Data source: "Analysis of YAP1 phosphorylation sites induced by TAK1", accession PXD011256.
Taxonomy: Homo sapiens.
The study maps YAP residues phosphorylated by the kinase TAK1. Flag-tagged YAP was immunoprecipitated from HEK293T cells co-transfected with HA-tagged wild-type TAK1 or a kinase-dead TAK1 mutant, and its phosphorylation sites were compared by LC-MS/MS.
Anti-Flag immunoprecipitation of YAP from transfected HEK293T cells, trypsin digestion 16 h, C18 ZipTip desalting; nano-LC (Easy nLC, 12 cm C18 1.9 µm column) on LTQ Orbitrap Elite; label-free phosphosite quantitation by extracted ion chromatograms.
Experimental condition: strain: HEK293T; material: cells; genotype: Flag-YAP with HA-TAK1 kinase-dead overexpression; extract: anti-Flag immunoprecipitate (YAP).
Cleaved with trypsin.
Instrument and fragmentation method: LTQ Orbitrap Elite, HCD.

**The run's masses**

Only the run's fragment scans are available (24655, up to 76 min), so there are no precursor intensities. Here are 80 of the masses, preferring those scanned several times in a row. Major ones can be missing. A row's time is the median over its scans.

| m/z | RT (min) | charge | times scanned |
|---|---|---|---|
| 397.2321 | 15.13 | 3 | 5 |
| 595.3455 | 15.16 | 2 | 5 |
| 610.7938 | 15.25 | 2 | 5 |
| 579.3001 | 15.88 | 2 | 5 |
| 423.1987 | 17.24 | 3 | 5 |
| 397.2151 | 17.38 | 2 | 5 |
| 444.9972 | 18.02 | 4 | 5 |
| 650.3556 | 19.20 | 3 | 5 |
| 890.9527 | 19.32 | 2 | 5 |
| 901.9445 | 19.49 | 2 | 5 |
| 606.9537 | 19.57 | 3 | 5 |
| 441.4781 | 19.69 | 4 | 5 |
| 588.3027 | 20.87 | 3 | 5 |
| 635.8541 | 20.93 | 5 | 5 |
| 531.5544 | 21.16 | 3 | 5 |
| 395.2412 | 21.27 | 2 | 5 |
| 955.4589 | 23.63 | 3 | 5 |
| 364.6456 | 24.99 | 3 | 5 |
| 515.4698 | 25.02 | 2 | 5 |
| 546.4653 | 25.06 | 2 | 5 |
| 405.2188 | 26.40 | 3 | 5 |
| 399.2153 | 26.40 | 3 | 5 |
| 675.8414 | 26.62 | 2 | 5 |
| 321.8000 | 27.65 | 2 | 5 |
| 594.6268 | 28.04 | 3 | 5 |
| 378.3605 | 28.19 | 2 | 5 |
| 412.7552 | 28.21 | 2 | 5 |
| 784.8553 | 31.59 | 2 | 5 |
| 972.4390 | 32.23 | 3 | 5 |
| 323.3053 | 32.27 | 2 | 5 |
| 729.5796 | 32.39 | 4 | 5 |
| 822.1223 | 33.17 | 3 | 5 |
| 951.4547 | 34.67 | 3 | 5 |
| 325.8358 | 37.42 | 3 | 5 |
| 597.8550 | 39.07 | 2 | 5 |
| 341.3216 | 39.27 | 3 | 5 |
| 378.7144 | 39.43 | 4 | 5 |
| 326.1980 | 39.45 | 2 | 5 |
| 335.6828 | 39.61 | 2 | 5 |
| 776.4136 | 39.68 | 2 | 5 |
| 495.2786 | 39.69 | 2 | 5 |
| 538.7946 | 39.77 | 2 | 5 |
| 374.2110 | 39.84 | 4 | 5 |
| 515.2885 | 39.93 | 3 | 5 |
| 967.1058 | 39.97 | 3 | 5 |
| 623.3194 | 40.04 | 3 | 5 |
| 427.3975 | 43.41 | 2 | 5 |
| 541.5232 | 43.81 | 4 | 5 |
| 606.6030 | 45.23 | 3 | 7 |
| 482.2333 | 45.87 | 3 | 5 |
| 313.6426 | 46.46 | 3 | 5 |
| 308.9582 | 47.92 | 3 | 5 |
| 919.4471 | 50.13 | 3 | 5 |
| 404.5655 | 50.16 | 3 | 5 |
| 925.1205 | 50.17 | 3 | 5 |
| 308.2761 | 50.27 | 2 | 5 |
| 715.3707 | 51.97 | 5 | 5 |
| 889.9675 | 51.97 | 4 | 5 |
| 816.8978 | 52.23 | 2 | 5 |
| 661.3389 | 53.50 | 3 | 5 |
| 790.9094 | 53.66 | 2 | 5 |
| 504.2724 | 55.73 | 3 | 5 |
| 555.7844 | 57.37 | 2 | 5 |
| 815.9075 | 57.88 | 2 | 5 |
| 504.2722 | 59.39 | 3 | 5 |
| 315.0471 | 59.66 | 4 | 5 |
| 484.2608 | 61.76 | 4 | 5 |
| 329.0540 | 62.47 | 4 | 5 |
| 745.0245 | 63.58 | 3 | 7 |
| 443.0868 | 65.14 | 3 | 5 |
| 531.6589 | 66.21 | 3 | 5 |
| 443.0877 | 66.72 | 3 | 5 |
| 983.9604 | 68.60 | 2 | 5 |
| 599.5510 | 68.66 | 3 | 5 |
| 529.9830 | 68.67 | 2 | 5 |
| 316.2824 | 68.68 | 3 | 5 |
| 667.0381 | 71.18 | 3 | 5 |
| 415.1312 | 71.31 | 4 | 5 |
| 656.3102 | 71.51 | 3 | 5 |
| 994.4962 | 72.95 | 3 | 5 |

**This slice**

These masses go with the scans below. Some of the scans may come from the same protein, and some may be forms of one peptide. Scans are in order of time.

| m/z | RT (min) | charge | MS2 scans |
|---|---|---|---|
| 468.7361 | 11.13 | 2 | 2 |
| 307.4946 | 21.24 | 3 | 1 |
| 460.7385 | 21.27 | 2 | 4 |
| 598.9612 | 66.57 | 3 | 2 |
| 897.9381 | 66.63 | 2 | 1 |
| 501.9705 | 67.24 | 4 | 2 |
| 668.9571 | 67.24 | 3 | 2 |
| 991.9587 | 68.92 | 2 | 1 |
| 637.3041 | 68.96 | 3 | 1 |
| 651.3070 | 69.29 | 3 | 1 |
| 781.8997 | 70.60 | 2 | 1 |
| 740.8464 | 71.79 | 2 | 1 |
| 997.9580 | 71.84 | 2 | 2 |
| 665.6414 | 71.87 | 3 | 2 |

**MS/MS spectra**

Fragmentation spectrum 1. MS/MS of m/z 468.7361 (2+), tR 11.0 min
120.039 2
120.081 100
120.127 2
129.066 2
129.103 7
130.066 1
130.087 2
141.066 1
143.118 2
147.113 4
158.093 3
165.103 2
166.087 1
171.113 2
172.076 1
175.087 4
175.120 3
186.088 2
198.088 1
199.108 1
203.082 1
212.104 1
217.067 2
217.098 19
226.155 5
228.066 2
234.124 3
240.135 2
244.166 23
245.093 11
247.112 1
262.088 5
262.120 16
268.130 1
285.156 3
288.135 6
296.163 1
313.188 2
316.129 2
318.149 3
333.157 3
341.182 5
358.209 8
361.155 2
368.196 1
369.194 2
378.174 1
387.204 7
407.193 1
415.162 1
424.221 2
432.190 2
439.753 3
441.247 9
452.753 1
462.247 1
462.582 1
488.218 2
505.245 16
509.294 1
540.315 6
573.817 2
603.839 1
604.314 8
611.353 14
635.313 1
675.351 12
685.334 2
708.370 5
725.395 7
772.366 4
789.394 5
What each peak is: 147.113 -> y1 +K | 244.166 -> y2 +P | 358.209 -> y3 +N | 505.245 -> y4 +M(+15.99) | 604.314 -> y5 +V | 675.351 -> y6 +A | 789.394 -> y7 +N | 262.120 -> b2 +FN | 333.157 -> b3 +A | 129.103 -> y1-H2O | 130.087 -> y1-NH3 | 226.155 -> y2-H2O | 341.182 -> y3-NH3 | 441.247 -> y4-CH4SO | 488.218 -> y4-NH3 | 540.315 -> y5-CH4SO | 611.353 -> y6-CH4SO | 725.395 -> y7-CH4SO | 772.366 -> y7-NH3 | 245.093 -> b2-NH3 | 316.129 -> b3-NH3 | 234.124 -> a2 | 143.118 -> int. AV-CO | 158.093 -> int. NA-CO | 171.113 -> int. AV | 186.088 -> int. NA | 212.104 -> int. NP | 247.112 -> int. VM(+15.99) | 262.088 -> int. M(+15.99)N | 285.156 -> int. NAV | 318.149 -> int. AVM(+15.99) | 361.155 -> int. VM(+15.99)N | 432.190 -> int. NAVM(+15.99) | 120.081 -> Imm-F
Matches:
1. FNAVM(+15.99)NPK (prob. 0.99)
Source protein: Transcriptional coactivator YAP1 (YAP1, P46937)

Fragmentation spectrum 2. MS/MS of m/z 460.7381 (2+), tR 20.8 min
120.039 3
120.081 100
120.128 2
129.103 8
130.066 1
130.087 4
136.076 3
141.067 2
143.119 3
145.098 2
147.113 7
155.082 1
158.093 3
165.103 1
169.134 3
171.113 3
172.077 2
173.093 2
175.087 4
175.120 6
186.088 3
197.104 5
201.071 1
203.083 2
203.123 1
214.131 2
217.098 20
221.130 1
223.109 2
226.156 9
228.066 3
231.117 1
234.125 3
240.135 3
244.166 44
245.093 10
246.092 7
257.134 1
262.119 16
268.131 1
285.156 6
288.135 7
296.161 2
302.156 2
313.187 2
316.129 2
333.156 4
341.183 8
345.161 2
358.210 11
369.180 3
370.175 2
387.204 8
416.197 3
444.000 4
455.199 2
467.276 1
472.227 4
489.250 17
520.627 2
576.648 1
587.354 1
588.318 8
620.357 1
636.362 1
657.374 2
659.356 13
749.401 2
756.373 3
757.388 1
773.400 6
Compared with scan 1, the neutral mass is about 16.00 Da lighter. Shared peaks include scan 1's b2, b3, y1, y2 and y3. Moved by the same mass: scan 1's y4 to 489.250, y5 to 588.318, y6 to 659.356, y7 to 773.400.
What each peak is: 147.113 -> y1 +K | 244.166 -> y2 +P | 358.210 -> y3 +N | 489.250 -> y4 +M | 588.318 -> y5 +V | 659.356 -> y6 +A | 773.400 -> y7 +N | 387.204 -> y7 2+ | 262.119 -> b2 +FN | 333.156 -> b3 +A | 129.103 -> y1-H2O | 130.087 -> y1-NH3 | 226.156 -> y2-H2O | 341.183 -> y3-NH3 | 472.227 -> y4-NH3 | 756.373 -> y7-NH3 | 245.093 -> b2-NH3 | 316.129 -> b3-NH3 | 234.125 -> a2 | 143.119 -> int. AV-CO | 158.093 -> int. NA-CO | 171.113 -> int. AV | 186.088 -> int. NA | 203.123 -> int. VM-CO | 231.117 -> int. VM | 246.092 -> int. MN | 285.156 -> int. NAV | 302.156 -> int. AVM | 345.161 -> int. VMN | 416.197 -> int. NAVM | 120.081 -> Imm-F
Matches:
1. FNAVMNPK (prob. 0.99)
Source protein: Transcriptional coactivator YAP1 (YAP1, P46937)

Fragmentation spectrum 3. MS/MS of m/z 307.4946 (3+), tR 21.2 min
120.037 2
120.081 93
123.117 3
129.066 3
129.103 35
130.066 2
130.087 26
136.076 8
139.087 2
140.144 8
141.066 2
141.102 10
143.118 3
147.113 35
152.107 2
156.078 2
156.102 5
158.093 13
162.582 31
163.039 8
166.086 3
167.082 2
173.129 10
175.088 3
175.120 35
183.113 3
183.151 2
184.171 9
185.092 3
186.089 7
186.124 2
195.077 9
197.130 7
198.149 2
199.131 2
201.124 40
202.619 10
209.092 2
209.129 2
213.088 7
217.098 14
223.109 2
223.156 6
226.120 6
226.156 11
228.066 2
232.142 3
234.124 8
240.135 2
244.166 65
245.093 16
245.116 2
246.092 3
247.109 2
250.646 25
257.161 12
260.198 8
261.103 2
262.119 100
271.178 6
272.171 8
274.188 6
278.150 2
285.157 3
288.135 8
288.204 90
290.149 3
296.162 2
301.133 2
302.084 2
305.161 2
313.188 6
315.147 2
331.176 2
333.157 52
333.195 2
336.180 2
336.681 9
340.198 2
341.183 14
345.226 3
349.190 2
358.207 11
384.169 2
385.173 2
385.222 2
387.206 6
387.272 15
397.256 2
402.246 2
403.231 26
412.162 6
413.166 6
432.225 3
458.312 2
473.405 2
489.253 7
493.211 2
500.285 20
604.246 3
Same neutral mass as scan 2, in a different charge state and at about the same time. Recurring here: that scan's b2, b3, y1, y2, y3, y4 and y7 2+.
What each peak is: 147.113 -> y1 +K | 244.166 -> y2 +P | 358.207 -> y3 +N | 489.253 -> y4 +M | 387.206 -> y7 2+ +NAV | 262.119 -> b2 +FN | 333.157 -> b3 +A | 432.225 -> b4 +V | 129.103 -> y1-H2O | 130.087 -> y1-NH3 | 226.156 -> y2-H2O | 340.198 -> y3-H2O | 341.183 -> y3-NH3 | 245.093 -> b2-NH3 | 315.147 -> b3-H2O | 234.124 -> a2 | 305.161 -> a3 | 158.093 -> int. NA-CO | 186.089 -> int. NA | 246.092 -> int. MN | 285.157 -> int. NAV | 120.081 -> Imm-F
Matches:
1. FNAVMNPK (prob. 0.99)
Source protein: Transcriptional coactivator YAP1 (YAP1, P46937)

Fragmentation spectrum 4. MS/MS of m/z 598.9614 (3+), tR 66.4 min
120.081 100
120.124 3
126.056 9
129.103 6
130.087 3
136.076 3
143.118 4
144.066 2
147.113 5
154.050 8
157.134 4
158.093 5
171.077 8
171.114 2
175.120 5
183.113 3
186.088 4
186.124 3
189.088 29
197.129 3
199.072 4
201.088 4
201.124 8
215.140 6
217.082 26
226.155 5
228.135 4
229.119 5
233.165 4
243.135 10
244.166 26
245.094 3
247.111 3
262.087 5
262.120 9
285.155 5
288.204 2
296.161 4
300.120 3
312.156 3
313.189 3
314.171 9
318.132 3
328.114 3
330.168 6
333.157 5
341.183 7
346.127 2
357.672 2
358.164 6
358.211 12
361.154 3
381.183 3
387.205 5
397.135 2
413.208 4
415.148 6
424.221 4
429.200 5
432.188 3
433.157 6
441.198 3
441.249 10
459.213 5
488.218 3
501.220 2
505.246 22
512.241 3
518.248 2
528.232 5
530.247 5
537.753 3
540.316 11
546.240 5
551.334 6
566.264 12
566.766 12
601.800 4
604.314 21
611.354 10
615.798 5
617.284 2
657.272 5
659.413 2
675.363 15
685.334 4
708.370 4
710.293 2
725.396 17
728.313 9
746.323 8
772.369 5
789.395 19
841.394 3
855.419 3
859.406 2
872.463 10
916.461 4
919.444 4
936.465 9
Compared with scan 1, this peptide measures about 858.40 Da heavier. Recurring here: scan 1's y1, y2, y3, y4, y5 and y7.
What each peak is: 147.113 -> y1 +K | 244.166 -> y2 +P | 358.211 -> y3 +N | 505.246 -> y4 +M(+15.99) | 604.314 -> y5 +V | 789.395 -> y7 +NA | 936.465 -> y8 +F | 217.082 -> b2 +SE | 318.132 -> b3 +T | 433.157 -> b4 +D | 546.240 -> b5 +L | 746.323 -> b7 +EA | 859.406 -> b8 +L | 129.103 -> y1-H2O | 130.087 -> y1-NH3 | 226.155 -> y2-H2O | 341.183 -> y3-NH3 | 441.249 -> y4-CH4SO | 488.218 -> y4-NH3 | 540.316 -> y5-CH4SO | 611.354 -> y6-CH4SO | 725.396 -> y7-CH4SO | 772.369 -> y7-NH3 | 872.463 -> y8-CH4SO | 919.444 -> y8-NH3 | 199.072 -> b2-H2O | 300.120 -> b3-H2O | 415.148 -> b4-H2O | 528.232 -> b5-H2O | 657.272 -> b6-H2O | 728.313 -> b7-H2O | 841.394 -> b8-H2O | 189.088 -> a2 | 518.248 -> a5 | 143.118 -> int. AV-CO | 158.093 -> int. NA-CO | 171.114 -> int. AV | 186.088 -> int. NA | 201.088 -> int. EA | 201.124 -> int. DL-CO | 215.140 -> int. LE-CO | 229.119 -> int. DL | 243.135 -> int. LE | 247.111 -> int. VM(+15.99) | 262.087 -> int. M(+15.99)N | 262.120 -> int. FN | 285.155 -> int. NAV | 296.161 -> int. LEA-H2O | 312.156 -> int. TDL-H2O | 314.171 -> int. LEA | 328.114 -> int. ETD-H2O | 330.168 -> int. TDL | 333.157 -> int. FNA | 346.127 -> int. ETD | 358.164 -> int. DLE | 361.154 -> int. VM(+15.99)N | 429.200 -> int. DLEA | 459.213 -> int. ETDL | 120.081 -> Imm-F
Matches:
1. SETDLEALFNAVM(+15.99)NPK (prob. 0.99)
Source protein: Transcriptional coactivator YAP1 (YAP1, P46937)

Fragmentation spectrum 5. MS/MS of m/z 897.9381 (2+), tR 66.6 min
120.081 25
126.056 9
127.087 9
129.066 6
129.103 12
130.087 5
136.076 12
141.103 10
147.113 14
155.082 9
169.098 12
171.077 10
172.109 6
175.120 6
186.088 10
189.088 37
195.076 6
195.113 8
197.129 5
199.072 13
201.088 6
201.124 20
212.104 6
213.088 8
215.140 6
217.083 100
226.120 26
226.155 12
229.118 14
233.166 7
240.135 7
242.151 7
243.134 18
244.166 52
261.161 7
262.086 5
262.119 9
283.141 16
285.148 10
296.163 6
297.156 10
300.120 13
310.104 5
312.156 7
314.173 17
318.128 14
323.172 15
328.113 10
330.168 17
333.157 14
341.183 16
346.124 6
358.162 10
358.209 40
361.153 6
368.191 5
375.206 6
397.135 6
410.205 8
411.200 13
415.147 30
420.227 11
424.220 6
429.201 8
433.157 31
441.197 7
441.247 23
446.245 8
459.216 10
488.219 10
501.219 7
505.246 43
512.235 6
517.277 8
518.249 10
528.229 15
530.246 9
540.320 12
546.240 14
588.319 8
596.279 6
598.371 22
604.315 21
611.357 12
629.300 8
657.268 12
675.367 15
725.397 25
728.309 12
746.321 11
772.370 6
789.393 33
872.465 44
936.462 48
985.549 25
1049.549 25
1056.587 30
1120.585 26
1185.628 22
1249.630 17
The same neutral mass as scan 4, in a different charge state and at about the same time. The peaks in common include that scan's b7, y1, y2, y3, y4, y5, y7 and y8.
What each peak is: 147.113 -> y1 +K | 244.166 -> y2 +P | 358.209 -> y3 +N | 505.246 -> y4 +M(+15.99) | 604.315 -> y5 +V | 789.393 -> y7 +NA | 936.462 -> y8 +F | 1049.549 -> y9 +L | 1120.585 -> y10 +A | 1249.630 -> y11 +E | 217.083 -> b2 +SE | 318.128 -> b3 +T | 433.157 -> b4 +D | 546.240 -> b5 +L | 746.321 -> b7 +EA | 129.103 -> y1-H2O | 130.087 -> y1-NH3 | 226.155 -> y2-H2O | 341.183 -> y3-NH3 | 441.247 -> y4-CH4SO | 488.219 -> y4-NH3 | 611.357 -> y6-CH4SO | 725.397 -> y7-CH4SO | 772.370 -> y7-NH3 | 872.465 -> y8-CH4SO | 985.549 -> y9-CH4SO | 1056.587 -> y10-CH4SO | 1185.628 -> y11-CH4SO | 199.072 -> b2-H2O | 300.120 -> b3-H2O | 415.147 -> b4-H2O | 528.229 -> b5-H2O | 657.268 -> b6-H2O | 728.309 -> b7-H2O | 189.088 -> a2 | 518.249 -> a5 | 186.088 -> int. NA | 201.088 -> int. EA | 201.124 -> int. DL-CO | 212.104 -> int. NP | 215.140 -> int. LE-CO | 229.118 -> int. DL | 233.166 -> int. LF-CO | 243.134 -> int. LE | 261.161 -> int. LF | 262.086 -> int. M(+15.99)N | 262.119 -> int. FN | 296.163 -> int. LEA-H2O | 312.156 -> int. TDL-H2O | 314.173 -> int. LEA | 328.113 -> int. ETD-H2O | 330.168 -> int. TDL | 333.157 -> int. FNA | 346.124 -> int. ETD | 358.162 -> int. DLE | 361.153 -> int. VM(+15.99)N | 375.206 -> int. LFN | 429.201 -> int. DLEA | 120.081 -> Imm-F
Matches:
1. SETDLEALFNAVM(+15.99)NPK (prob. 0.99)
Source protein: Transcriptional coactivator YAP1 (YAP1, P46937)

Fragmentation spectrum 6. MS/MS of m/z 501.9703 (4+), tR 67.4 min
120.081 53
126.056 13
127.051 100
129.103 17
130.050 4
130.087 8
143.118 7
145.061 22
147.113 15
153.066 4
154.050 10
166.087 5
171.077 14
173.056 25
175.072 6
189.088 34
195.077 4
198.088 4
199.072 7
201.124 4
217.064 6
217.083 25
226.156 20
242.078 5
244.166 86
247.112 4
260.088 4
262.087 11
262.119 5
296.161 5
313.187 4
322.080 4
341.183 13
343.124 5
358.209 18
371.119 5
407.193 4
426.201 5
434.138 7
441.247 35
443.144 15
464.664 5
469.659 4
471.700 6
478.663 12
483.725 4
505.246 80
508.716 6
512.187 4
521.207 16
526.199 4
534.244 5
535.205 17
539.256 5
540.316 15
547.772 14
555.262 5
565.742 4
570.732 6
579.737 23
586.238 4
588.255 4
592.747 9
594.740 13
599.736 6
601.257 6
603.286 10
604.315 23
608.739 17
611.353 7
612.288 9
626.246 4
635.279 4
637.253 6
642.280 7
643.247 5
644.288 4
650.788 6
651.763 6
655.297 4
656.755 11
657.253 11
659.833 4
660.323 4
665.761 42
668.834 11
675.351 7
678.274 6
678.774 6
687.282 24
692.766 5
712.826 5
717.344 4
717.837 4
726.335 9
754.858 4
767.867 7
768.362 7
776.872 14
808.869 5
Compared with scan 4, the neutral mass is about 209.99 Da heavier. Shared peaks include that scan's y1, y2, y3, y4 and y5.
What each peak is: 147.113 -> y1 +K | 244.166 -> y2 +P | 358.209 -> y3 +N | 505.246 -> y4 +M(+15.99) | 604.315 -> y5 +V | 675.351 -> y6 +A | 644.288 -> y11 2+ | 808.869 -> y14 2+ +TDL | 173.056 -> b2 +GD | 260.088 -> b3 +S | 129.103 -> y1-H2O | 130.087 -> y1-NH3 | 226.156 -> y2-H2O | 341.183 -> y3-NH3 | 441.247 -> y4-CH4SO | 540.316 -> y5-CH4SO | 611.353 -> y6-CH4SO | 612.288 -> y11-CH4SO 2+ | 776.872 -> y14-CH4SO 2+ | 242.078 -> b3-H2O | 371.119 -> b4-H2O | 145.061 -> a2 | 120.081 -> Imm-F
Matches:
1. GDSETDLEALFNAVM(+15.99)NPK and a calcium ion in place of two protons (+37.947 Da), position not fixed by the fragments (prob. 0.90)
Source protein: Transcriptional coactivator YAP1 (YAP1, P46937)

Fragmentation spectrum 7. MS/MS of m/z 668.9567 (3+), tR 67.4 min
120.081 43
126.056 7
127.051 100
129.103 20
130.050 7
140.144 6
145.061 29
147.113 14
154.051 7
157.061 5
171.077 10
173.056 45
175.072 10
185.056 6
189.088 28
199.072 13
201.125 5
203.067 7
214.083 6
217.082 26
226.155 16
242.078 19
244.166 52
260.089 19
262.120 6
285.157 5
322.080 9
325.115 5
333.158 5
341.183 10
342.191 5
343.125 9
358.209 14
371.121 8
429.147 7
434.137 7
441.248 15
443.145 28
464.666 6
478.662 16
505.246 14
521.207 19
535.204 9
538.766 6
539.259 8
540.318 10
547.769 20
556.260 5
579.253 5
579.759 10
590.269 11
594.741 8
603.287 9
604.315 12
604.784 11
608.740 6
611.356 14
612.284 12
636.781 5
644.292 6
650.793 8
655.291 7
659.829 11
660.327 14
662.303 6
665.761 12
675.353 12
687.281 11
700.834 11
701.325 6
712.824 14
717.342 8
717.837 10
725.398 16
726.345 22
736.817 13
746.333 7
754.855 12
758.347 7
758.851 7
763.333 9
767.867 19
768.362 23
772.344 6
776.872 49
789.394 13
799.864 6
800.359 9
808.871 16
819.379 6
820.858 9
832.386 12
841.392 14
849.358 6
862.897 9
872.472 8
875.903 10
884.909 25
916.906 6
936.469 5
Same neutral mass as scan 6, in a different charge state and at about the same time. Recurring here: that scan's y1, y2, y3, y4, y5, y6, y11 2+ and y14 2+.
What each peak is: 147.113 -> y1 +K | 244.166 -> y2 +P | 358.209 -> y3 +N | 505.246 -> y4 +M(+15.99) | 604.315 -> y5 +V | 675.353 -> y6 +A | 789.394 -> y7 +N | 936.469 -> y8 +F | 644.292 -> y11 2+ +E(+37.95)AL | 700.834 -> y12 2+ +L | 758.347 -> y13 2+ +D | 808.871 -> y14 2+ +T | 916.906 -> y16 2+ +SE | 173.056 -> b2 +GD | 260.089 -> b3 +S | 129.103 -> y1-H2O | 226.155 -> y2-H2O | 341.183 -> y3-NH3 | 441.248 -> y4-CH4SO | 540.318 -> y5-CH4SO | 611.356 -> y6-CH4SO | 725.398 -> y7-CH4SO | 872.472 -> y8-CH4SO | 726.345 -> y13-CH4SO 2+ | 776.872 -> y14-CH4SO 2+ | 799.864 -> y14-H2O 2+ | 800.359 -> y14-NH3 2+ | 884.909 -> y16-CH4SO 2+ | 242.078 -> b3-H2O | 371.121 -> b4-H2O | 145.061 -> a2 | 285.157 -> int. NAV | 333.158 -> int. FNA | 120.081 -> Imm-F | 758.851 -> y13 2+ iso1
Matches:
1. GDSETDLEALFNAVM(+15.99)NPK plus a calcium ion in place of two protons (+37.947 Da), site not determined (prob. 0.90)
Source protein: Transcriptional coactivator YAP1 (YAP1, P46937)

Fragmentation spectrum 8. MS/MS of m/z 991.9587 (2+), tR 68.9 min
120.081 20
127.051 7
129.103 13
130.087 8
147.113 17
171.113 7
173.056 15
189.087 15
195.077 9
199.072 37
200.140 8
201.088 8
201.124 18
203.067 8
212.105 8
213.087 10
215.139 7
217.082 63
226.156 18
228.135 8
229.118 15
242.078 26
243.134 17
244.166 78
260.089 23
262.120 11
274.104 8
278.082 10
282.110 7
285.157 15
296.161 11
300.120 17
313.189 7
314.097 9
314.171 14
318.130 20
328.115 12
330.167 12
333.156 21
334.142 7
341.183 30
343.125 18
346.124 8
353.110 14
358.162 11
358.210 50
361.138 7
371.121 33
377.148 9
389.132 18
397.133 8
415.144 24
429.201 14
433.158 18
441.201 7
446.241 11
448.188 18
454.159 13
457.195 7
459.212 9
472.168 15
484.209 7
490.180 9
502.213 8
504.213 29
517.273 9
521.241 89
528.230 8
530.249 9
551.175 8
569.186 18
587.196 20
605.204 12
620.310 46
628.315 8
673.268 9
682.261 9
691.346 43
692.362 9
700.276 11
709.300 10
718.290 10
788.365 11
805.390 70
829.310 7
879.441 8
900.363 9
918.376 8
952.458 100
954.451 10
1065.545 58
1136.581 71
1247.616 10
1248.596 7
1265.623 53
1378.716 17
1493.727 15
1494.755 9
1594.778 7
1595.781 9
Compared with scan 3, this peptide measures about 1062.44 Da heavier. Recurring here: that scan's y1, y2 and y3.
What each peak is: 147.113 -> y1 +K | 244.166 -> y2 +P | 358.210 -> y3 +N | 521.241 -> y4 +M(+31.99) | 620.310 -> y5 +V | 691.346 -> y6 +A | 805.390 -> y7 +N | 952.458 -> y8 +F | 1065.545 -> y9 +L | 1136.581 -> y10 +A | 1265.623 -> y11 +E | 1378.716 -> y12 +L | 1493.727 -> y13 +D | 1594.778 -> y14 +T | 173.056 -> b2 +GD | 260.089 -> b3 +S | 389.132 -> b4 +E | 490.180 -> b5 +T | 605.204 -> b6 +D | 718.290 -> b7 +L | 918.376 -> b9 +EA | 129.103 -> y1-H2O | 130.087 -> y1-NH3 | 226.156 -> y2-H2O | 341.183 -> y3-NH3 | 504.213 -> y4-NH3 | 788.365 -> y7-NH3 | 1247.616 -> y11-H2O | 1248.596 -> y11-NH3 | 242.078 -> b3-H2O | 371.121 -> b4-H2O | 472.168 -> b5-H2O | 587.196 -> b6-H2O | 700.276 -> b7-H2O | 900.363 -> b9-H2O | 361.138 -> a4 | 171.113 -> int. AV | 189.087 -> int. SE-CO | 199.072 -> int. SE-H2O | 201.088 -> int. EA | 201.124 -> int. DL-CO | 203.067 -> int. DS | 212.105 -> int. NP | 215.139 -> int. LE-CO | 217.082 -> int. SE | 229.118 -> int. DL | 243.134 -> int. LE | 262.120 -> int. FN | 278.082 -> int. M(+31.99)N | 285.157 -> int. NAV | 296.161 -> int. LEA-H2O | 300.120 -> int. SET-H2O | 314.171 -> int. LEA | 318.130 -> int. SET | 328.115 -> int. ETD-H2O | 330.167 -> int. TDL | 333.156 -> int. FNA | 334.142 -> int. AVM(+31.99) | 346.124 -> int. ETD | 358.162 -> int. DLE | 377.148 -> int. VM(+31.99)N | 429.201 -> int. DLEA | 433.158 -> int. DSET | 446.241 -> int. ALFN | 448.188 -> int. NAVM(+31.99) | 459.212 -> int. ETDL | 120.081 -> Imm-F | 1595.781 -> y14 iso1
Matches:
1. GDSETDLEALFNAVM(+31.99)NPK (prob. 0.90)
Source protein: Transcriptional coactivator YAP1 (YAP1, P46937)

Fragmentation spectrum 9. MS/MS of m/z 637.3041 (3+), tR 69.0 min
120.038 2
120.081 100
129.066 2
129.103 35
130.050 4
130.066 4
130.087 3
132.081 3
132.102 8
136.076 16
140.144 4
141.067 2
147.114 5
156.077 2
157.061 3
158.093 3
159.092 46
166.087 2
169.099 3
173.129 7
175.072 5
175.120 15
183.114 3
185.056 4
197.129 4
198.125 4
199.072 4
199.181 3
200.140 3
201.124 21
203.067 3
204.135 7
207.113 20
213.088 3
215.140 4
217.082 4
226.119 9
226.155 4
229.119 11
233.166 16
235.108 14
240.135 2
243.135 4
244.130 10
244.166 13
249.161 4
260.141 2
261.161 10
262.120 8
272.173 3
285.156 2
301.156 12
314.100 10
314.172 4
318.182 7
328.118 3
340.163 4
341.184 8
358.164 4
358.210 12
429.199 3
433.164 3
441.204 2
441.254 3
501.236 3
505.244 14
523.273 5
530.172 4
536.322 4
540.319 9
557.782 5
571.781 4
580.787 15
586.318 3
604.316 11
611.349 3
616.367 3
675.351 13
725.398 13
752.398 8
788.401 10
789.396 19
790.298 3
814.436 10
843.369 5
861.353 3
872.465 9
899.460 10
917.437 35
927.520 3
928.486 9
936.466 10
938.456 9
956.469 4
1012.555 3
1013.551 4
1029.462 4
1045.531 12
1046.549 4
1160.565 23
Relative to scan 4, this peptide measures about 115.03 Da heavier. Recurring here: that scan's y1, y2, y3, y4, y5, y7 and y8. Moved by the same mass: scan 4's b3 to 433.164 (b4 here), b7 to 861.353 (b8 here).
What each peak is: 147.114 -> y1 +K | 244.166 -> y2 +P | 358.210 -> y3 +N | 505.244 -> y4 +M(+15.99) | 604.316 -> y5 +V | 675.351 -> y6 +A | 789.396 -> y7 +N | 936.466 -> y8 +F | 203.067 -> b2 +DS | 433.164 -> b4 +ET | 861.353 -> b8 | 129.103 -> y1-H2O | 130.087 -> y1-NH3 | 226.155 -> y2-H2O | 341.184 -> y3-NH3 | 540.319 -> y5-CH4SO | 725.398 -> y7-CH4SO | 872.465 -> y8-CH4SO | 185.056 -> b2-H2O | 314.100 -> b3-H2O | 530.172 -> b5-H2O | 175.072 -> a2 | 285.156 -> int. NAV | 314.172 -> int. LEA | 358.164 -> int. DLE | 429.199 -> int. DLEA | 120.081 -> Imm-F
Matches:
1. DSETDLEALFNAVM(+15.99)NPK (prob. 0.99)
Source protein: Transcriptional coactivator YAP1 (YAP1, P46937)

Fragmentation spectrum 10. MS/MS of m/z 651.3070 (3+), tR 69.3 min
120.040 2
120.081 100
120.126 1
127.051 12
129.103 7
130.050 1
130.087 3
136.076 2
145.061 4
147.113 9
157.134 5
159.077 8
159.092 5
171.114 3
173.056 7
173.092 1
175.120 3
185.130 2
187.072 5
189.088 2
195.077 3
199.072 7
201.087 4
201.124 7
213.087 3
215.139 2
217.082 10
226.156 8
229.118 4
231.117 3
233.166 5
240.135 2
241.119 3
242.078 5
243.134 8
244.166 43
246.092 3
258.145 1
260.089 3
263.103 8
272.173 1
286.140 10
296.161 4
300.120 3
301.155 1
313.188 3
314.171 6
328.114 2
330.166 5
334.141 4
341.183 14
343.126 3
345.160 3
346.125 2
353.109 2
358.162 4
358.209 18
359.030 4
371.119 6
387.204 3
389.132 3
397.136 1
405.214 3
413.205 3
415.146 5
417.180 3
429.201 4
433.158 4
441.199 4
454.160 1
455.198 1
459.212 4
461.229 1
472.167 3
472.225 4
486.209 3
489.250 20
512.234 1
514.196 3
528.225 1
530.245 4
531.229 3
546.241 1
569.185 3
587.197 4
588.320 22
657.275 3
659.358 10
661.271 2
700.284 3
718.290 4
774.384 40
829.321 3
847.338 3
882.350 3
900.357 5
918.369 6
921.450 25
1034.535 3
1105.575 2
Relative to scan 8, this peptide measures about 31.00 Da lighter. Shared peaks include scan 8's b2, b3, b4, b7, b9, y1, y2 and y3. Shifted by that mass: scan 8's y7 to 774.384, y8 to 921.450, y9 to 1034.535, y10 to 1105.575.
What each peak is: 147.113 -> y1 +K | 244.166 -> y2 +P | 358.209 -> y3 +N | 489.250 -> y4 +M | 588.320 -> y5 +V | 659.358 -> y6 +A | 774.384 -> y7 +N(+0.98) | 921.450 -> y8 +F | 461.229 -> y8 2+ | 1034.535 -> y9 +L | 1105.575 -> y10 +A | 173.056 -> b2 +GD | 260.089 -> b3 +S | 389.132 -> b4 +E | 718.290 -> b7 +TDL | 847.338 -> b8 +E | 918.369 -> b9 +A | 129.103 -> y1-H2O | 130.087 -> y1-NH3 | 226.156 -> y2-H2O | 341.183 -> y3-NH3 | 472.225 -> y4-NH3 | 242.078 -> b3-H2O | 371.119 -> b4-H2O | 472.167 -> b5-H2O | 587.197 -> b6-H2O | 700.284 -> b7-H2O | 829.321 -> b8-H2O | 900.357 -> b9-H2O | 145.061 -> a2 | 157.134 -> int. AL-CO | 159.077 -> int. N(+0.98)A-CO | 171.114 -> int. AV | 173.092 -> int. EA-CO | 185.130 -> int. AL | 187.072 -> int. N(+0.98)A | 189.088 -> int. SE-CO | 199.072 -> int. SE-H2O | 201.087 -> int. EA | 201.124 -> int. DL-CO | 215.139 -> int. LE-CO | 217.082 -> int. SE | 229.118 -> int. DL | 231.117 -> int. VM | 243.134 -> int. LE | 246.092 -> int. MN | 263.103 -> int. FN(+0.98) | 286.140 -> int. N(+0.98)AV | 296.161 -> int. LEA-H2O | 314.171 -> int. LEA | 328.114 -> int. ETD-H2O | 330.166 -> int. TDL | 334.141 -> int. FN(+0.98)A | 345.160 -> int. VMN | 346.125 -> int. ETD | 358.162 -> int. DLE | 417.180 -> int. N(+0.98)AVM | 429.201 -> int. DLEA | 433.158 -> int. DSET | 459.212 -> int. ETDL | 120.081 -> Imm-F
Matches:
1. GDSETDLEALFN(+0.98)AVMNPK (prob. 0.99)
Source protein: Transcriptional coactivator YAP1 (YAP1, P46937)

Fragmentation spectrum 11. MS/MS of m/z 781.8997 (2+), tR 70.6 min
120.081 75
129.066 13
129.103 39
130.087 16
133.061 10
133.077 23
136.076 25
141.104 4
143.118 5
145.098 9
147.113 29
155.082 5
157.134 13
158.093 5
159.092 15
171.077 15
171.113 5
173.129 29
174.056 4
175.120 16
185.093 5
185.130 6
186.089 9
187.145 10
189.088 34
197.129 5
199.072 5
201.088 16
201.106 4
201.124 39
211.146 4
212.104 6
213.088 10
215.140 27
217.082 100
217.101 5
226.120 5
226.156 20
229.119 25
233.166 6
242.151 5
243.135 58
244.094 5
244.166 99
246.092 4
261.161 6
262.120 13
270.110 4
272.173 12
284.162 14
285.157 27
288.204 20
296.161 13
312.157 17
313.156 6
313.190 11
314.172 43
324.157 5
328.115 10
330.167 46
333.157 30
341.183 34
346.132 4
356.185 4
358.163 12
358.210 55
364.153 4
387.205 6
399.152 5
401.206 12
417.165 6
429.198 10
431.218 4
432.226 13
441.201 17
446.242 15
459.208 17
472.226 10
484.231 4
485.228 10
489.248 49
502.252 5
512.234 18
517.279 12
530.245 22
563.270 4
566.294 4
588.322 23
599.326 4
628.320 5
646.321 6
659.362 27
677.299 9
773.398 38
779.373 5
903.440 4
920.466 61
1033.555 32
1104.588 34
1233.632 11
Against scan 3, the neutral mass is about 642.32 Da heavier. The peaks in common include scan 3's y1, y2, y3, y4 and y7 2+.
What each peak is: 147.113 -> y1 +K | 244.166 -> y2 +P | 358.210 -> y3 +N | 489.248 -> y4 +M | 588.322 -> y5 +V | 659.362 -> y6 +A | 773.398 -> y7 +N | 387.205 -> y7 2+ | 920.466 -> y8 +F | 1033.555 -> y9 +L | 517.279 -> y9 2+ | 1104.588 -> y10 +A | 1233.632 -> y11 +E | 217.082 -> b2 +TD | 330.167 -> b3 +L | 459.208 -> b4 +E | 530.245 -> b5 +A | 129.103 -> y1-H2O | 130.087 -> y1-NH3 | 226.156 -> y2-H2O | 341.183 -> y3-NH3 | 472.226 -> y4-NH3 | 903.440 -> y8-NH3 | 199.072 -> b2-H2O | 312.157 -> b3-H2O | 441.201 -> b4-H2O | 512.234 -> b5-H2O | 189.088 -> a2 | 431.218 -> a4 | 502.252 -> a5 | 143.118 -> int. AV-CO | 157.134 -> int. AL-CO | 158.093 -> int. NA-CO | 171.113 -> int. AV | 185.130 -> int. AL | 186.089 -> int. NA | 201.088 -> int. EA | 201.124 -> int. DL-CO | 212.104 -> int. NP | 215.140 -> int. LE-CO | 229.119 -> int. DL | 233.166 -> int. LF-CO | 243.135 -> int. LE | 246.092 -> int. MN | 261.161 -> int. LF | 262.120 -> int. FN | 285.157 -> int. NAV | 296.161 -> int. LEA-H2O | 314.172 -> int. LEA | 333.157 -> int. FNA | 358.163 -> int. DLE | 429.198 -> int. DLEA | 432.226 -> int. FNAV | 446.242 -> int. ALFN | 120.081 -> Imm-F
Matches:
1. TDLEALFNAVMNPK (prob. 0.99)
Source protein: Transcriptional coactivator YAP1 (YAP1, P46937)

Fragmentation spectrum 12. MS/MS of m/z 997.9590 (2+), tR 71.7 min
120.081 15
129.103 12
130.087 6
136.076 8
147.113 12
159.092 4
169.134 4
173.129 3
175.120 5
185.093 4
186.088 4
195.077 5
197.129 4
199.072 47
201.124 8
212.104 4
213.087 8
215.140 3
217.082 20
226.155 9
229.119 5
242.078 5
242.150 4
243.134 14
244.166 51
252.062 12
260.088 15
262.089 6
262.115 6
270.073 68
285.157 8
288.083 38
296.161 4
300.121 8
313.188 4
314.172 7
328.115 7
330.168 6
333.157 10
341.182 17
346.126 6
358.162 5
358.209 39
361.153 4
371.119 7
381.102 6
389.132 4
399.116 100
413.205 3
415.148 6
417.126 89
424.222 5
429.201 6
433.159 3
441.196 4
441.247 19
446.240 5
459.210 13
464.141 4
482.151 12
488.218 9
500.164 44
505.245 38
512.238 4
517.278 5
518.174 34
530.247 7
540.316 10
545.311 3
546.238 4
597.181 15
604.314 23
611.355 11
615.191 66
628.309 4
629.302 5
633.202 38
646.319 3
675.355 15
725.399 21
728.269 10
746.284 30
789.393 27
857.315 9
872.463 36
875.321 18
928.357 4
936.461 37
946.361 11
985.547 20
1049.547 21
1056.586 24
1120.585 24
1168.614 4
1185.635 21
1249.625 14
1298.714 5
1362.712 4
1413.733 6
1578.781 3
Relative to scan 7, this peptide measures about 9.94 Da lighter. Recurring here: scan 7's y1, y2, y3, y4, y5, y6, y7 and y8.
What each peak is: 147.113 -> y1 +K | 244.166 -> y2 +P | 358.209 -> y3 +N | 505.245 -> y4 +M(+15.99) | 604.314 -> y5 +V | 675.355 -> y6 +A | 789.393 -> y7 +N | 936.461 -> y8 +F | 1049.547 -> y9 +L | 1120.585 -> y10 +A | 1249.625 -> y11 +E | 1362.712 -> y12 +L | 1578.781 -> y14 +TD | 288.083 -> b3 +(+27.99)-GDS | 417.126 -> b4 +E | 518.174 -> b5 +T | 633.202 -> b6 +D | 746.284 -> b7 +L | 875.321 -> b8 +E | 946.361 -> b9 +A | 129.103 -> y1-H2O | 130.087 -> y1-NH3 | 226.155 -> y2-H2O | 341.182 -> y3-NH3 | 441.247 -> y4-CH4SO | 488.218 -> y4-NH3 | 540.316 -> y5-CH4SO | 611.355 -> y6-CH4SO | 725.399 -> y7-CH4SO | 872.463 -> y8-CH4SO | 985.547 -> y9-CH4SO | 1056.586 -> y10-CH4SO | 1185.635 -> y11-CH4SO | 1298.714 -> y12-CH4SO | 1413.733 -> y13-CH4SO | 270.073 -> b3-H2O | 399.116 -> b4-H2O | 500.164 -> b5-H2O | 615.191 -> b6-H2O | 728.269 -> b7-H2O | 857.315 -> b8-H2O | 928.357 -> b9-H2O | 260.088 -> a3 | 389.132 -> a4 | 186.088 -> int. NA | 199.072 -> int. SE-H2O | 201.124 -> int. DL-CO | 212.104 -> int. NP | 215.140 -> int. LE-CO | 217.082 -> int. SE | 229.119 -> int. DL | 243.134 -> int. LE | 285.157 -> int. NAV | 296.161 -> int. LEA-H2O | 314.172 -> int. LEA | 328.115 -> int. ETD-H2O | 330.168 -> int. TDL | 333.157 -> int. FNA | 346.126 -> int. ETD | 358.162 -> int. DLE | 361.153 -> int. VM(+15.99)N | 429.201 -> int. DLEA | 433.159 -> int. DSET | 446.240 -> int. ALFN | 459.210 -> int. ETDL | 120.081 -> Imm-F
Matches:
1. (+27.99)-GDSETDLEALFNAVM(+15.99)NPK (prob. 0.90)
Source protein: Transcriptional coactivator YAP1 (YAP1, P46937)

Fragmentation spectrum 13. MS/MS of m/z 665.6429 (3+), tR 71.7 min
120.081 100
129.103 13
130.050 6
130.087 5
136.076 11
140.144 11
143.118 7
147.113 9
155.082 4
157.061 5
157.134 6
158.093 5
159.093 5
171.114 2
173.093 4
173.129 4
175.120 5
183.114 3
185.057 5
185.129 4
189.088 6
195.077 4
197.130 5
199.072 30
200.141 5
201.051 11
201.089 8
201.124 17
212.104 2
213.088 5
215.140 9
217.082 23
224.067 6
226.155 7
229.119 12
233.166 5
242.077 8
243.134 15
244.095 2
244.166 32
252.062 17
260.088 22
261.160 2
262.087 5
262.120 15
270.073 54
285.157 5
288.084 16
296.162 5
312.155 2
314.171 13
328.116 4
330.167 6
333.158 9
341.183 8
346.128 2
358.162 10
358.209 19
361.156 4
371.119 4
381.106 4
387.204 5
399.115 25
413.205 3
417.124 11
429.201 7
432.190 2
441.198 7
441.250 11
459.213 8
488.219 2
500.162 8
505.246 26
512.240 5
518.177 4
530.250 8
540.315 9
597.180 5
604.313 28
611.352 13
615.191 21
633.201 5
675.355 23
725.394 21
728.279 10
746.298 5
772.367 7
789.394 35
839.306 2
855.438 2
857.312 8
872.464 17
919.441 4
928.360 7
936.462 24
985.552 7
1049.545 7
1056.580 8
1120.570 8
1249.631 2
The same neutral mass as scan 12, in a different charge state and at about the same time. Shared peaks include scan 12's y3, y4, y5, y6, y7, y8, y9 and y11.
What each peak is: 147.113 -> y1 +K | 244.166 -> y2 +P | 358.209 -> y3 +N | 505.246 -> y4 +M(+15.99) | 604.313 -> y5 +V | 675.355 -> y6 +A | 789.394 -> y7 +N | 936.462 -> y8 +F | 1049.545 -> y9 +L | 1249.631 -> y11 +EA | 201.051 -> b2 +(+27.99)-GD | 288.084 -> b3 +S | 417.124 -> b4 +E | 518.177 -> b5 +T | 633.201 -> b6 +D | 129.103 -> y1-H2O | 130.087 -> y1-NH3 | 226.155 -> y2-H2O | 341.183 -> y3-NH3 | 441.250 -> y4-CH4SO | 488.219 -> y4-NH3 | 540.315 -> y5-CH4SO | 611.352 -> y6-CH4SO | 725.394 -> y7-CH4SO | 772.367 -> y7-NH3 | 872.464 -> y8-CH4SO | 919.441 -> y8-NH3 | 985.552 -> y9-CH4SO | 1056.580 -> y10-CH4SO | 270.073 -> b3-H2O | 399.115 -> b4-H2O | 500.162 -> b5-H2O | 615.191 -> b6-H2O | 728.279 -> b7-H2O | 857.312 -> b8-H2O | 928.360 -> b9-H2O | 260.088 -> a3 | 143.118 -> int. AV-CO | 157.134 -> int. AL-CO | 171.114 -> int. AV | 173.093 -> int. EA-CO | 185.129 -> int. AL | 189.088 -> int. SE-CO | 199.072 -> int. SE-H2O | 201.089 -> int. EA | 201.124 -> int. DL-CO | 212.104 -> int. NP | 215.140 -> int. LE-CO | 217.082 -> int. SE | 229.119 -> int. DL | 233.166 -> int. LF-CO | 243.134 -> int. LE | 261.160 -> int. LF | 262.087 -> int. M(+15.99)N | 262.120 -> int. FN | 285.157 -> int. NAV | 296.162 -> int. LEA-H2O | 312.155 -> int. TDL-H2O | 314.171 -> int. LEA | 328.116 -> int. ETD-H2O | 330.167 -> int. TDL | 333.158 -> int. FNA | 346.128 -> int. ETD | 358.162 -> int. DLE | 361.156 -> int. VM(+15.99)N | 429.201 -> int. DLEA | 432.190 -> int. NAVM(+15.99) | 459.213 -> int. ETDL | 120.081 -> Imm-F
Matches:
1. (+27.99)-GDSETDLEALFNAVM(+15.99)NPK (prob. 0.85)
2. other (prob. 0.15)
Source protein: Transcriptional coactivator YAP1 (YAP1, P46937)

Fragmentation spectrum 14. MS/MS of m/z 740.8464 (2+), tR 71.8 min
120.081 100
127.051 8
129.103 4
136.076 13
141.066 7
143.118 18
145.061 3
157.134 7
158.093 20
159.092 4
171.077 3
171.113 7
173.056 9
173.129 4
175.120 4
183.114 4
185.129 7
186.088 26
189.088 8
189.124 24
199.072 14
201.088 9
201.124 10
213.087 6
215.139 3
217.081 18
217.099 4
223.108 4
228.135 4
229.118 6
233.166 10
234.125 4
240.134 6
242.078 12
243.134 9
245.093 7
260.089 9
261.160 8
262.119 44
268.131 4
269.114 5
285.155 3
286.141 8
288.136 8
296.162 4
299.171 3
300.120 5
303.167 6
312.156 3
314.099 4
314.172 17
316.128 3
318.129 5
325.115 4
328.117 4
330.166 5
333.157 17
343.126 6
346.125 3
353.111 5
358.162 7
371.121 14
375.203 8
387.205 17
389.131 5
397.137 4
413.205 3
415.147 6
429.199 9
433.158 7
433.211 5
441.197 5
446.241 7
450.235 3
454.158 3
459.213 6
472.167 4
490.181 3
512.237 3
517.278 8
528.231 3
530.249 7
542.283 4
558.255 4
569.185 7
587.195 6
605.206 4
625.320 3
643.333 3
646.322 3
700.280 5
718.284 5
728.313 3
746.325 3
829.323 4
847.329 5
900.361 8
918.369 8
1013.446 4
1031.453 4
Compared with scan 10, the neutral mass is about 471.22 Da lighter. Shared peaks include scan 10's b2, b3, b4, b7, b8 and b9. Shifted by that mass: scan 10's y7 to 303.167 (y3 here), y8 to 450.235 (y4 here).
What each peak is: 189.124 -> y2 +AV | 303.167 -> y3 +N | 450.235 -> y4 +F | 173.056 -> b2 +GD | 260.089 -> b3 +S | 389.131 -> b4 +E | 490.181 -> b5 +T | 605.206 -> b6 +D | 718.284 -> b7 +L | 847.329 -> b8 +E | 918.369 -> b9 +A | 1031.453 -> b10 +L | 171.113 -> y2-H2O | 285.155 -> y3-H2O | 286.141 -> y3-NH3 | 433.211 -> y4-NH3 | 242.078 -> b3-H2O | 371.121 -> b4-H2O | 472.167 -> b5-H2O | 587.195 -> b6-H2O | 700.280 -> b7-H2O | 829.323 -> b8-H2O | 900.361 -> b9-H2O | 1013.446 -> b10-H2O | 145.061 -> a2 | 296.162 -> int. LEA-H2O | 300.120 -> int. SET-H2O | 312.156 -> int. TDL-H2O | 314.172 -> int. LEA | 318.129 -> int. SET | 328.117 -> int. ETD-H2O | 330.166 -> int. TDL | 333.157 -> int. FNA | 346.125 -> int. ETD | 358.162 -> int. DLE | 375.203 -> int. LFN | 429.199 -> int. DLEA | 433.158 -> int. DSET | 446.241 -> int. ALFN | 459.213 -> int. ETDL | 120.081 -> Imm-F
Matches:
1. GDSETDLEALFNAV (prob. 0.99)
Source protein: Transcriptional coactivator YAP1 (YAP1, P46937)

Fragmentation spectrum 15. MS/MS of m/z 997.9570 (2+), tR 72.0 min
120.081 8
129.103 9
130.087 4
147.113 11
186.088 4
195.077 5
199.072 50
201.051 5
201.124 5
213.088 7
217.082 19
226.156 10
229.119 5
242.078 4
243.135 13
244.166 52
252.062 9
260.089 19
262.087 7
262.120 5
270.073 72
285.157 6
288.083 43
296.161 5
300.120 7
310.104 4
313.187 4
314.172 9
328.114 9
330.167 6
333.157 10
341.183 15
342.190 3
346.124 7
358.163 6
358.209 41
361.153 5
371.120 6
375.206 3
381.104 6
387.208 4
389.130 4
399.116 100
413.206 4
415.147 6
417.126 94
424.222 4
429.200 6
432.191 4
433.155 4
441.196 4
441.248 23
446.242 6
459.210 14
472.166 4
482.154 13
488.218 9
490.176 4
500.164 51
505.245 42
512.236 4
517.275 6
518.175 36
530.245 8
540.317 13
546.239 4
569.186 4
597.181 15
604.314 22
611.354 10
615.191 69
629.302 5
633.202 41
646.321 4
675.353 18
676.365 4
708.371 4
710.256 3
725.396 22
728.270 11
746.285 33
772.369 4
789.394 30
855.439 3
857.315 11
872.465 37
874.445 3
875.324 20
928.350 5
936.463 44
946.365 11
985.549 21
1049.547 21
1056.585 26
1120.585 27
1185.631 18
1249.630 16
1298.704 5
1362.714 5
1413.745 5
The same precursor as scan 12 and at about the same time. Shared peaks include scan 12's y5, y6, y7, y8, y9, y10, y11 and y12.
What each peak is: 147.113 -> y1 +K | 244.166 -> y2 +P | 358.209 -> y3 +N | 505.245 -> y4 +M(+15.99) | 604.314 -> y5 +V | 675.353 -> y6 +A | 789.394 -> y7 +N | 936.463 -> y8 +F | 1049.547 -> y9 +L | 1120.585 -> y10 +A | 1249.630 -> y11 +E | 1362.714 -> y12 +L | 201.051 -> b2 +(+27.99)-GD | 288.083 -> b3 +S | 417.126 -> b4 +E | 518.175 -> b5 +T | 633.202 -> b6 +D | 746.285 -> b7 +L | 875.324 -> b8 +E | 946.365 -> b9 +A | 129.103 -> y1-H2O | 130.087 -> y1-NH3 | 226.156 -> y2-H2O | 341.183 -> y3-NH3 | 441.248 -> y4-CH4SO | 488.218 -> y4-NH3 | 540.317 -> y5-CH4SO | 611.354 -> y6-CH4SO | 725.396 -> y7-CH4SO | 772.369 -> y7-NH3 | 872.465 -> y8-CH4SO | 985.549 -> y9-CH4SO | 1056.585 -> y10-CH4SO | 1185.631 -> y11-CH4SO | 1413.745 -> y13-CH4SO | 270.073 -> b3-H2O | 399.116 -> b4-H2O | 500.164 -> b5-H2O | 615.191 -> b6-H2O | 728.270 -> b7-H2O | 857.315 -> b8-H2O | 928.350 -> b9-H2O | 260.089 -> a3 | 389.130 -> a4 | 490.176 -> a5 | 186.088 -> int. NA | 199.072 -> int. SE-H2O | 201.124 -> int. DL-CO | 217.082 -> int. SE | 229.119 -> int. DL | 243.135 -> int. LE | 262.087 -> int. M(+15.99)N | 262.120 -> int. FN | 285.157 -> int. NAV | 296.161 -> int. LEA-H2O | 314.172 -> int. LEA | 328.114 -> int. ETD-H2O | 330.167 -> int. TDL | 333.157 -> int. FNA | 346.124 -> int. ETD | 358.163 -> int. DLE | 361.153 -> int. VM(+15.99)N | 375.206 -> int. LFN | 429.200 -> int. DLEA | 432.191 -> int. NAVM(+15.99) | 433.155 -> int. DSET | 446.242 -> int. ALFN | 459.210 -> int. ETDL | 120.081 -> Imm-F
Matches:
1. (+27.99)-GDSETDLEALFNAVM(+15.99)NPK (prob. 0.90)
Source protein: Transcriptional coactivator YAP1 (YAP1, P46937)

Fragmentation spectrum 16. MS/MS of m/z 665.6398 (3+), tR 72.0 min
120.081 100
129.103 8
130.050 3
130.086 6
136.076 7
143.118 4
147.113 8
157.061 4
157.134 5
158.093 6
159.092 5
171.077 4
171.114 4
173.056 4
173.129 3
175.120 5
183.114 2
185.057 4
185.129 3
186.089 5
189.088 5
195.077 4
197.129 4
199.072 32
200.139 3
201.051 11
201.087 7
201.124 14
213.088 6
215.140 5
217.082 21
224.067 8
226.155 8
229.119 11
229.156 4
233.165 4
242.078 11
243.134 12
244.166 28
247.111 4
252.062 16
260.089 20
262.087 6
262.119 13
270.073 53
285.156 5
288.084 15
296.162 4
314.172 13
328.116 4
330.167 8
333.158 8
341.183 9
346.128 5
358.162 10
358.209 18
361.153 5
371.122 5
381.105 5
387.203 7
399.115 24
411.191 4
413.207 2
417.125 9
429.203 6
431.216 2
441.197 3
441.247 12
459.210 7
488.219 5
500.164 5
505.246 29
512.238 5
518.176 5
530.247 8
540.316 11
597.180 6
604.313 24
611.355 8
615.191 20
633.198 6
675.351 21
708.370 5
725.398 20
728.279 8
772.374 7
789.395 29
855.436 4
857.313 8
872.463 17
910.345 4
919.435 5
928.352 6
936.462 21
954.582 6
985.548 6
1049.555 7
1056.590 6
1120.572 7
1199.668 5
Same neutral mass as scan 15, in a different charge state and at about the same time. Shared peaks include scan 15's y2, y3, y4, y5, y6, y7, y8 and y9.
What each peak is: 147.113 -> y1 +K | 244.166 -> y2 +P | 358.209 -> y3 +N | 505.246 -> y4 +M(+15.99) | 604.313 -> y5 +V | 675.351 -> y6 +A | 789.395 -> y7 +N | 936.462 -> y8 +F | 1049.555 -> y9 +L | 201.051 -> b2 +(+27.99)-GD | 288.084 -> b3 +S | 417.125 -> b4 +E | 518.176 -> b5 +T | 633.198 -> b6 +D | 129.103 -> y1-H2O | 130.086 -> y1-NH3 | 226.155 -> y2-H2O | 341.183 -> y3-NH3 | 441.247 -> y4-CH4SO | 488.219 -> y4-NH3 | 540.316 -> y5-CH4SO | 611.355 -> y6-CH4SO | 725.398 -> y7-CH4SO | 772.374 -> y7-NH3 | 872.463 -> y8-CH4SO | 919.435 -> y8-NH3 | 985.548 -> y9-CH4SO | 1056.590 -> y10-CH4SO | 270.073 -> b3-H2O | 399.115 -> b4-H2O | 500.164 -> b5-H2O | 615.191 -> b6-H2O | 728.279 -> b7-H2O | 857.313 -> b8-H2O | 928.352 -> b9-H2O | 173.056 -> a2 | 260.089 -> a3 | 143.118 -> int. AV-CO | 157.134 -> int. AL-CO | 158.093 -> int. NA-CO | 171.114 -> int. AV | 185.129 -> int. AL | 186.089 -> int. NA | 189.088 -> int. SE-CO | 199.072 -> int. SE-H2O | 201.087 -> int. EA | 201.124 -> int. DL-CO | 215.140 -> int. LE-CO | 217.082 -> int. SE | 229.119 -> int. DL | 243.134 -> int. LE | 247.111 -> int. VM(+15.99) | 262.087 -> int. M(+15.99)N | 262.119 -> int. FN | 285.156 -> int. NAV | 296.162 -> int. LEA-H2O | 314.172 -> int. LEA | 328.116 -> int. ETD-H2O | 330.167 -> int. TDL | 333.158 -> int. FNA | 346.128 -> int. ETD | 358.162 -> int. DLE | 361.153 -> int. VM(+15.99)N | 459.210 -> int. ETDL | 120.081 -> Imm-F
Matches:
1. (+27.99)-GDSETDLEALFNAVM(+15.99)NPK (prob. 0.75)
2. GDS(+27.99)ETDLEALFNAVM(+15.99)NPK (prob. 0.10)
3. other (prob. 0.15)
Too few site-determining ions to place the modification firmly.
Source protein: Transcriptional coactivator YAP1 (YAP1, P46937)

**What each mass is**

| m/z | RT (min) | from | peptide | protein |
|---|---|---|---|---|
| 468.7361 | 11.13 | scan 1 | FNAVM(+15.99)NPK | YAP1 |
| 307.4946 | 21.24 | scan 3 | FNAVMNPK | YAP1 |
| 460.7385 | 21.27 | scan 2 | FNAVMNPK | YAP1 |
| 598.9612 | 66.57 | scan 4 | SETDLEALFNAVM(+15.99)NPK | YAP1 |
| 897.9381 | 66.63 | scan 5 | SETDLEALFNAVM(+15.99)NPK | YAP1 |
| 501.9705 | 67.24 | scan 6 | GDSETDLEALFNAVM(+15.99)NPK with a calcium ion in place of two protons (+37.947 Da); the site is not settled | YAP1 |
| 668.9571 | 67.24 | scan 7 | GDSETDLEALFNAVM(+15.99)NPK plus a calcium ion in place of two protons (+37.947 Da), site not determined | YAP1 |
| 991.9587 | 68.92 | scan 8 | GDSETDLEALFNAVM(+31.99)NPK | YAP1 |
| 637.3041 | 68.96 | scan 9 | DSETDLEALFNAVM(+15.99)NPK | YAP1 |
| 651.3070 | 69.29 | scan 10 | GDSETDLEALFN(+0.98)AVMNPK | YAP1 |
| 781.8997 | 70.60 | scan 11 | TDLEALFNAVMNPK | YAP1 |
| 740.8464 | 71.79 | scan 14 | GDSETDLEALFNAV | YAP1 |
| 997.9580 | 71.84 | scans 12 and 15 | (+27.99)-GDSETDLEALFNAVM(+15.99)NPK | YAP1 |
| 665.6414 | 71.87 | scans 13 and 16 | (+27.99)-GDSETDLEALFNAVM(+15.99)NPK | YAP1 |

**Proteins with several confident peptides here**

- Scans 1, 2, 3, 4, 5, 6, 7, 8, 9, 10, 11, 12, 13, 14, 15 and 16: 6 peptides of Transcriptional coactivator YAP1 (YAP1, P46937). These scans cover residues 59-76 of its 504 residues.